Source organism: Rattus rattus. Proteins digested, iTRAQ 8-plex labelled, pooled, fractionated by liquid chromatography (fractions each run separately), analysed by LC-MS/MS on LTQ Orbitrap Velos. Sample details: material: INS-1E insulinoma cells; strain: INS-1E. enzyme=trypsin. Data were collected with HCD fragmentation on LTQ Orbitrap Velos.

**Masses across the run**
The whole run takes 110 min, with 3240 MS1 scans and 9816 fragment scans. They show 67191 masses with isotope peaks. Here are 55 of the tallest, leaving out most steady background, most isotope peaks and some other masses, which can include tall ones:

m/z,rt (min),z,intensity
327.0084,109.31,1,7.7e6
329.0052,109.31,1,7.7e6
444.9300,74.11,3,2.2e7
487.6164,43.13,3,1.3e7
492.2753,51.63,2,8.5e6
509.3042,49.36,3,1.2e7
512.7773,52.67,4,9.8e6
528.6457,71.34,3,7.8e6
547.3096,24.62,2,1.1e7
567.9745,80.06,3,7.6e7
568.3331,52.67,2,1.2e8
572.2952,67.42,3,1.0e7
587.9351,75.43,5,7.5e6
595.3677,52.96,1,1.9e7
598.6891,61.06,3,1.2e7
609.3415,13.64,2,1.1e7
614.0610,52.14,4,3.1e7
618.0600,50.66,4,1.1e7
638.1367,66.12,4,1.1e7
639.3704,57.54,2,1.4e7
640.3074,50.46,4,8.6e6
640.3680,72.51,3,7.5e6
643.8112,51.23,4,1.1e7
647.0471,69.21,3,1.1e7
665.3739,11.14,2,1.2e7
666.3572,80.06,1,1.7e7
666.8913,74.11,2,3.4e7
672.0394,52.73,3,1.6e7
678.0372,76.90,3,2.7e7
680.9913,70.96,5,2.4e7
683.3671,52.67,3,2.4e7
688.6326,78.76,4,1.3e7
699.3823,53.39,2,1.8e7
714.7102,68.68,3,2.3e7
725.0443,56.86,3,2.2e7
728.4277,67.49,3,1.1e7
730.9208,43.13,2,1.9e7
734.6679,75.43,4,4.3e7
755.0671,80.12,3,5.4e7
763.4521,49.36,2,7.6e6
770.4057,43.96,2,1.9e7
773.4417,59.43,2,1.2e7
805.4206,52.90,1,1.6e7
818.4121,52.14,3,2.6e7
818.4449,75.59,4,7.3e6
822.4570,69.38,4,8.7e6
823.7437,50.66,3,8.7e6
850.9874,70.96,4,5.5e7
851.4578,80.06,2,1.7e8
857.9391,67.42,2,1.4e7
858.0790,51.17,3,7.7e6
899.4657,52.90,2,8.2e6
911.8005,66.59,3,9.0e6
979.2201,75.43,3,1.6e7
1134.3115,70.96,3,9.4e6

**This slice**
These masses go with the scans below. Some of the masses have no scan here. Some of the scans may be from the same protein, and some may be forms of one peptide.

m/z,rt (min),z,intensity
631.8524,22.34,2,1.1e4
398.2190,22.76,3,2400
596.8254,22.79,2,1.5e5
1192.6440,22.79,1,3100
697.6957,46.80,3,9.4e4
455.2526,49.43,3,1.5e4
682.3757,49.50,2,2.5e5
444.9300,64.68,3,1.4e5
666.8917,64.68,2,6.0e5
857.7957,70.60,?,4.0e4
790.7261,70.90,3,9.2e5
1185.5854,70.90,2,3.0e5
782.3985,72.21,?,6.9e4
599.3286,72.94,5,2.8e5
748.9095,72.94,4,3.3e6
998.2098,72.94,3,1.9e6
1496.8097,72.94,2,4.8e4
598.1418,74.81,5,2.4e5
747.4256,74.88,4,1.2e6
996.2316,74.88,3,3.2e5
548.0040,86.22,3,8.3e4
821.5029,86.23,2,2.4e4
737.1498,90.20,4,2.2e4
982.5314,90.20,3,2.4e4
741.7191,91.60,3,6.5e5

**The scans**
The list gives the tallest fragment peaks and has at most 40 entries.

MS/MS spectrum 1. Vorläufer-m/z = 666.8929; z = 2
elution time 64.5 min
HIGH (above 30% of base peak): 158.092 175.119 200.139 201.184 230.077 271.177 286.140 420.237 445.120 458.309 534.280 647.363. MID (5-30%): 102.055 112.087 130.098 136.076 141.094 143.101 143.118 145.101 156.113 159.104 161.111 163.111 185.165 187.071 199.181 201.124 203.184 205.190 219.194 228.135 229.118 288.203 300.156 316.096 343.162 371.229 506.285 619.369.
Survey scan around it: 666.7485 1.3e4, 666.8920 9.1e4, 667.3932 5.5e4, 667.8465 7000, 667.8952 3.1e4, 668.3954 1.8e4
Annotated peaks:
102.055 → immonium E
112.087 → immonium R-NH3
158.092 → y1-NH3
175.119 → y1
187.071 → int EG
200.139 → int NI-CO
201.124 → int VE-CO
228.135 → int NI
229.118 → int VE
271.177 → y2-NH3
286.140 → int VEG
288.203 → y2
300.156 → int EGI
420.237 → b1
458.309 → y4
506.285 → a2
534.280 → b2
619.369 → a3
647.363 → b3
Proposed peptide: [+304.2054]-DNIVEGIIR
How sure: 0.99
Competing matches: none
Protein: Importin 8 (Ipo8, A0A0G2K6J6, Rattus norvegicus)

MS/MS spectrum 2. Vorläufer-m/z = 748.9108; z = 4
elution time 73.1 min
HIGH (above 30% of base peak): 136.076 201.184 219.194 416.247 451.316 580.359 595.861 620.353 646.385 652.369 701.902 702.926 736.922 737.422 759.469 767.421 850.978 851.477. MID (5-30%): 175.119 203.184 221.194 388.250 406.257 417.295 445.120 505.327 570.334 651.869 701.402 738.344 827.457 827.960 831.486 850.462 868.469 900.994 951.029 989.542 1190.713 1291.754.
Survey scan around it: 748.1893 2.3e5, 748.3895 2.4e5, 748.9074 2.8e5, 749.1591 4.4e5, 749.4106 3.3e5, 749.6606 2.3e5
Annotated peaks:
136.076 → immonium Y
175.119 → y1
406.257 → b1
417.295 → y4++
505.327 → b2
595.861 → y8++
620.353 → b3
646.385 → y9++
702.926 → y10++
759.469 → y11++
767.421 → b4
850.462 → b5-H2O
868.469 → b5
1190.713 → y8
1291.754 → y9
Proposed peptide: [+304.2054]-TVDFTQDSNYLLTGGQDK[+304.2054]LLR
How sure: 0.99
Competing matches: none
Protein: Serine-threonine kinase receptor-associated protein (Strap, Q5XIG8, Rattus norvegicus)

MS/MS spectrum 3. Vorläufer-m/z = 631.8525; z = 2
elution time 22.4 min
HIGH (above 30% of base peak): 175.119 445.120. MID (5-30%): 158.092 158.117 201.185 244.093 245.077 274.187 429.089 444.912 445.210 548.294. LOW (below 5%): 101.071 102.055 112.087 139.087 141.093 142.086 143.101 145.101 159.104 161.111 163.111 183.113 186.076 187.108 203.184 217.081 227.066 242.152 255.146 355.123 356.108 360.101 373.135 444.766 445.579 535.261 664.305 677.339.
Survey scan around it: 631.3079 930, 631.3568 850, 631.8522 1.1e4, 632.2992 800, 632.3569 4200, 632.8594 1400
Annotated peaks:
101.071 → immonium Q
102.055 → immonium E
112.087 → immonium R-NH3
158.092 → y1-NH3
175.119 → y1
548.294 → b2
677.339 → b3
Proposed peptide: [+304.2054]-QDEVLQAR
How sure: 0.90
Competing matches: none
Protein: Myosin heavy chain 14 (Myh14, A0A8I6A9A3, Rattus norvegicus)

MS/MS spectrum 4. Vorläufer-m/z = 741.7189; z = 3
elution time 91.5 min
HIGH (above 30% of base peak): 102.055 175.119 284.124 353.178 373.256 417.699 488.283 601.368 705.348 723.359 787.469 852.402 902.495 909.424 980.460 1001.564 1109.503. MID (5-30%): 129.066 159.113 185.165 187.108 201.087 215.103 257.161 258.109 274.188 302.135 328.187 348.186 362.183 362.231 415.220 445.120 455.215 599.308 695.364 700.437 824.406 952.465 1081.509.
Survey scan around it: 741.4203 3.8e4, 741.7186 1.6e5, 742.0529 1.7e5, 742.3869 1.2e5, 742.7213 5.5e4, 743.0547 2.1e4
Annotated peaks: no ion series assigned
Proposed peptide: unknown

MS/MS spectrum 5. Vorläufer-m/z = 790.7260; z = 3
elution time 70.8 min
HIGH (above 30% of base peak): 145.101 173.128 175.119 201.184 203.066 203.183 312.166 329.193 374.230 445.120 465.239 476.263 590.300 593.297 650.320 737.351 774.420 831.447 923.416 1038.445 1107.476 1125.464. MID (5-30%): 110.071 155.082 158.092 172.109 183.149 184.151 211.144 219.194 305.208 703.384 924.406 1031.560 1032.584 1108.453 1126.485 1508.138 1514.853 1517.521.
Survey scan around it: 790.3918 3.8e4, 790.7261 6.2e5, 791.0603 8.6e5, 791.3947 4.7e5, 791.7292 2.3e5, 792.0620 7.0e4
Annotated peaks:
155.082 → int PG
158.092 → y1-NH3
175.119 → y1
203.066 → int DS
305.208 → cleaved tag
312.166 → y3-NH3
329.193 → y3
465.239 → b1
476.263 → y4
590.300 → y5
593.297 → b2
650.320 → b3
703.384 → y6
737.351 → b4
774.420 → y7
831.447 → y8
923.416 → b6
924.406 → b6 iso1
1031.560 → y10
1038.445 → b7
1107.476 → b8-H2O
1108.453 → b8-NH3
1125.464 → b8
1126.485 → b8 iso1
Proposed peptide: [+304.2054]-C[+57.0215]QGSGEDSLTSLGALNFPGR
How sure: 0.99
Competing matches: none
Protein: Glucocorticoid receptor (Nr3c1, P06536, Rattus norvegicus)

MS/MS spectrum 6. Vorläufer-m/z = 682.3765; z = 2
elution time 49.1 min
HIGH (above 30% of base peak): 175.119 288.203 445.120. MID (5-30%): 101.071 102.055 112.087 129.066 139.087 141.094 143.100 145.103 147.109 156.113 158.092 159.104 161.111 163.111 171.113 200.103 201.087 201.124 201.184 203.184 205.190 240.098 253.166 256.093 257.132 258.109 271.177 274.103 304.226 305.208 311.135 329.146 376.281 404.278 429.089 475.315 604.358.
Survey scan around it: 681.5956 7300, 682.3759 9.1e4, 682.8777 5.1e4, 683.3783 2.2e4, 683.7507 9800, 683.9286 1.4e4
Annotated peaks:
101.071 → immonium Q
102.055 → immonium E
112.087 → immonium R-NH3
158.092 → y1-NH3
175.119 → y1
200.103 → int QA
201.087 → int AE
240.098 → int EQ-H2O
256.093 → int ASD-H2O
258.109 → int EQ
271.177 → y2-NH3
274.103 → int ASD
288.203 → y2
305.208 → cleaved tag
311.135 → int AEQ-H2O
329.146 → int AEQ
376.281 → a1
404.278 → b1
475.315 → b2
604.358 → b3
Proposed peptide: [+304.2054]-VAEQAASDLR
How sure: 0.98
Competing matches: none
Protein: Myosin heavy chain 14 (Myh14, A0A8I6A9A3, Rattus norvegicus)

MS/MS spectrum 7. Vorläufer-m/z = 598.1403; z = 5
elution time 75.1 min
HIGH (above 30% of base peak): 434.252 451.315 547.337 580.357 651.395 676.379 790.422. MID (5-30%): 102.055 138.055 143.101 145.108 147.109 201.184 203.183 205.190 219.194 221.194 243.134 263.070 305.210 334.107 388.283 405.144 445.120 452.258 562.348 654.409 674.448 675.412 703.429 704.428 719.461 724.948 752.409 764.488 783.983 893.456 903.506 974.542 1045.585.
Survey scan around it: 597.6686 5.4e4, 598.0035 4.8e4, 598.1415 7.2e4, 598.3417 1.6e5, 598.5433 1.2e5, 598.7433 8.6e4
Annotated peaks:
102.055 → immonium E
243.134 → int LE
263.070 → int M[+15.9949]D
305.210 → cleaved tag
334.107 → int AM[+15.9949]D
405.144 → int AAM[+15.9949]D
434.252 → b1
451.315 → y1
547.337 → b2
562.348 → y2-H2O
580.357 → y2
651.395 → y3
654.409 → y6-NH3++
674.448 → int LQK[+304.2054]
676.379 → b3
719.461 → y7++
783.983 → y8++
790.422 → b4
903.506 → b5
974.542 → b6
1045.585 → b7
Proposed peptide: [+304.2054]-ELENLAAM[+15.9949]DLELQK[+304.2054]IAEK[+304.2054]
How sure: 0.99
Competing matches: none
Protein: Secretogranin-1 (Chgb, O35314, Rattus norvegicus)

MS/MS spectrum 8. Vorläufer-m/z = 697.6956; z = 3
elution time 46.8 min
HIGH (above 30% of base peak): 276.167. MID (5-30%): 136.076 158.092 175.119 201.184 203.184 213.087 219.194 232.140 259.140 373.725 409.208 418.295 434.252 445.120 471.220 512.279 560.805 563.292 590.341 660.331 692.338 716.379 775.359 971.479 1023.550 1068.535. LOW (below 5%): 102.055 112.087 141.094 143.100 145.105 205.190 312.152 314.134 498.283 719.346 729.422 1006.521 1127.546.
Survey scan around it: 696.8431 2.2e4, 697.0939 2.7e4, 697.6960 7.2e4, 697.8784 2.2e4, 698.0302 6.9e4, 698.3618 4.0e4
Annotated peaks:
112.087 → immonium R-NH3
136.076 → immonium Y
158.092 → y1-NH3
175.119 → y1
213.087 → int PD
259.140 → y2-NH3
276.167 → y2
312.152 → int PVD
314.134 → int TPD
373.725 → b4++
409.208 → int PPVD
418.295 → b1
471.220 → y4-NH3
512.279 → b6++
560.805 → b7++
590.341 → b3
660.331 → y6
716.379 → b10++
729.422 → b4-NH3
775.359 → y7
971.479 → y9
1006.521 → b6-NH3
1023.550 → b6
1068.535 → y10
Proposed peptide: [+304.2054]-LGDRYNPPVDATPDTR
How sure: 0.99
Competing matches: none
Protein: DDB1- and CUL4-associated factor 11 (Dcaf11, Q5M9G8, Rattus norvegicus)

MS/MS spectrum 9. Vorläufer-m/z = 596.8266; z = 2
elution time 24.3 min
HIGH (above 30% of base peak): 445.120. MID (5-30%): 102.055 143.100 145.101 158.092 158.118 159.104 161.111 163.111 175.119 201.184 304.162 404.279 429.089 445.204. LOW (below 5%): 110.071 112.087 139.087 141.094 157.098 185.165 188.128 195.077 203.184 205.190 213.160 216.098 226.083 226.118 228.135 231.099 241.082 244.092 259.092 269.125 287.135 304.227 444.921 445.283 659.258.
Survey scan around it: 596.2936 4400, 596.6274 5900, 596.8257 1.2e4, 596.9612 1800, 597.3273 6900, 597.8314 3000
Annotated peaks:
102.055 → immonium E
112.087 → immonium R-NH3
158.092 → y1-NH3
175.119 → y1
287.135 → y2-NH3
304.162 → y2
404.279 → b1
659.258 → y5-NH3
Proposed peptide: [+304.2054]-VLNEEER
How sure: 0.98
Competing matches: none
Protein: Catalase (Cat, P04762, Rattus norvegicus)

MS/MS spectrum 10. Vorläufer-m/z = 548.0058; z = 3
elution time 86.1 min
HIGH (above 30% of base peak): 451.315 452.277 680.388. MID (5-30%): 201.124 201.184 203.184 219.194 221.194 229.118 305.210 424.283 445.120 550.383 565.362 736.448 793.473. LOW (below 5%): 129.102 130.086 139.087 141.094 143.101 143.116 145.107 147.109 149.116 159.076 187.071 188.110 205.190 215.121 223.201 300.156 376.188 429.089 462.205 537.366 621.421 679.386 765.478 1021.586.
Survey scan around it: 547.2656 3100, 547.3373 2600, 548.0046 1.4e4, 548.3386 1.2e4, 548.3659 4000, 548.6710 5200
Annotated peaks:
159.076 → int DA-CO
187.071 → int DA
201.124 → int LD-CO
229.118 → int LD
300.156 → int IDA
305.210 → cleaved tag
424.283 → a1
451.315 → y1
452.277 → b1
537.366 → a2
550.383 → y2
565.362 → b2
621.421 → y3
680.388 → b3
736.448 → y4
765.478 → a4
793.473 → b4
1021.586 → b6
Proposed peptide: [+304.2054]-FLDIIDAVK[+304.2054]
How sure: 0.99
Competing matches: none
Protein: Zinc finger and BTB domain containing 41 (Zbtb41, A0ABK0LUC2, Rattus norvegicus)

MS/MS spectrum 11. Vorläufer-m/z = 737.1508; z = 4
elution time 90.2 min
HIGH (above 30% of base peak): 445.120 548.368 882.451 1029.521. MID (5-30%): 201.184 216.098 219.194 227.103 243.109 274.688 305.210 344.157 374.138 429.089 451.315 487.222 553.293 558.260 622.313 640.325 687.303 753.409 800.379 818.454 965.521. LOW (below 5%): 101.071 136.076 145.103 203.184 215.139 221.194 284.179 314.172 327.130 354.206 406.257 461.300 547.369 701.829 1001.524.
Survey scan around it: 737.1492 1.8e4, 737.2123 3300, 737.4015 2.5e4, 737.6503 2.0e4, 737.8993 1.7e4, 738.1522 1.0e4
Annotated peaks:
101.071 → immonium Q
215.139 → int IT
216.098 → int TN
227.103 → int PE
243.109 → int NQ
274.688 → y2++
305.210 → cleaved tag
314.172 → int LAE
344.157 → int TNQ
374.138 → int PEM[+15.9949]
406.257 → b1
451.315 → y1
487.222 → int PEM[+15.9949]L
548.368 → y2
553.293 → b2
558.260 → int PEM[+15.9949]LA
622.313 → b3-H2O
640.325 → b3
687.303 → int PEM[+15.9949]LAE
753.409 → b4
818.454 → b5-CH4SO
882.451 → b5
965.521 → b6-CH4SO
1001.524 → a6
1029.521 → b6
Proposed peptide: [+304.2054]-TM[+15.9949]SIEFPEM[+15.9949]LAEIITNQIPK[+304.2054]
How sure: 0.90
Competing matches: none
Protein: Glucocorticoid receptor (Nr3c1, P06536, Rattus norvegicus)

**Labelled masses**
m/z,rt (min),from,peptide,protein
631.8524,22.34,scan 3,[+304.2054]-QDEVLQAR,Myh14
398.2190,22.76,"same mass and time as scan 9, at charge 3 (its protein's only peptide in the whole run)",[+304.2054]-VLNEEER,Cat (rests on one peptide)
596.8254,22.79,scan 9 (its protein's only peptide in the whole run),[+304.2054]-VLNEEER,Cat (rests on one peptide)
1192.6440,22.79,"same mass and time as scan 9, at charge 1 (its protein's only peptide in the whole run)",[+304.2054]-VLNEEER,Cat (rests on one peptide)
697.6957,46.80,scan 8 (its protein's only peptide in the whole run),[+304.2054]-LGDRYNPPVDATPDTR,Dcaf11 (rests on one peptide)
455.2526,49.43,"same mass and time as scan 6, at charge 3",[+304.2054]-VAEQAASDLR,Myh14
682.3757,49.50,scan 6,[+304.2054]-VAEQAASDLR,Myh14
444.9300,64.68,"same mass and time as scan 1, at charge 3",[+304.2054]-DNIVEGIIR,Ipo8
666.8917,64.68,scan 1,[+304.2054]-DNIVEGIIR,Ipo8
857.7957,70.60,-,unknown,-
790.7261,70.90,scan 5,[+304.2054]-C[+57.0215]QGSGEDSLTSLGALNFPGR,Nr3c1
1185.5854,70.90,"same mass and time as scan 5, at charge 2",[+304.2054]-C[+57.0215]QGSGEDSLTSLGALNFPGR,Nr3c1
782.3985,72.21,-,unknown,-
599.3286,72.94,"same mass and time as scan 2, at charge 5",[+304.2054]-TVDFTQDSNYLLTGGQDK[+304.2054]LLR,Strap
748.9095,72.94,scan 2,[+304.2054]-TVDFTQDSNYLLTGGQDK[+304.2054]LLR,Strap
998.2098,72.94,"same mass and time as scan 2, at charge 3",[+304.2054]-TVDFTQDSNYLLTGGQDK[+304.2054]LLR,Strap
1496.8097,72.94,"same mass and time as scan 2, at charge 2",[+304.2054]-TVDFTQDSNYLLTGGQDK[+304.2054]LLR,Strap
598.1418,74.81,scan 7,[+304.2054]-ELENLAAM[+15.9949]DLELQK[+304.2054]IAEK[+304.2054],Chgb
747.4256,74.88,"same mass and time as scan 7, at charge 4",[+304.2054]-ELENLAAM[+15.9949]DLELQK[+304.2054]IAEK[+304.2054],Chgb
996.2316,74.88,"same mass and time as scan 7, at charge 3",[+304.2054]-ELENLAAM[+15.9949]DLELQK[+304.2054]IAEK[+304.2054],Chgb
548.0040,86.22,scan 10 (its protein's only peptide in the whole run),[+304.2054]-FLDIIDAVK[+304.2054],Zbtb41 (rests on one peptide)
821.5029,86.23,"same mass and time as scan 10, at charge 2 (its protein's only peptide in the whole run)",[+304.2054]-FLDIIDAVK[+304.2054],Zbtb41 (rests on one peptide)
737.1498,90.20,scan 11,[+304.2054]-TM[+15.9949]SIEFPEM[+15.9949]LAEIITNQIPK[+304.2054],Nr3c1
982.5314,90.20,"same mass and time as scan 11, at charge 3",[+304.2054]-TM[+15.9949]SIEFPEM[+15.9949]LAEIITNQIPK[+304.2054],Nr3c1
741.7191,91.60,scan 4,unknown,-

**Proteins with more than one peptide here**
- Scans 3 and 6: 2 peptides of Myosin heavy chain 14 (Myh14, A0A8I6A9A3, Rattus norvegicus). These scans cover residues 912-919 and 1598-1607 of its 2041 residues.
- Scans 5 and 11: 2 peptides of Glucocorticoid receptor (Nr3c1, P06536, Rattus norvegicus). These scans cover residues 387-406 and 762-781 of its 795 residues.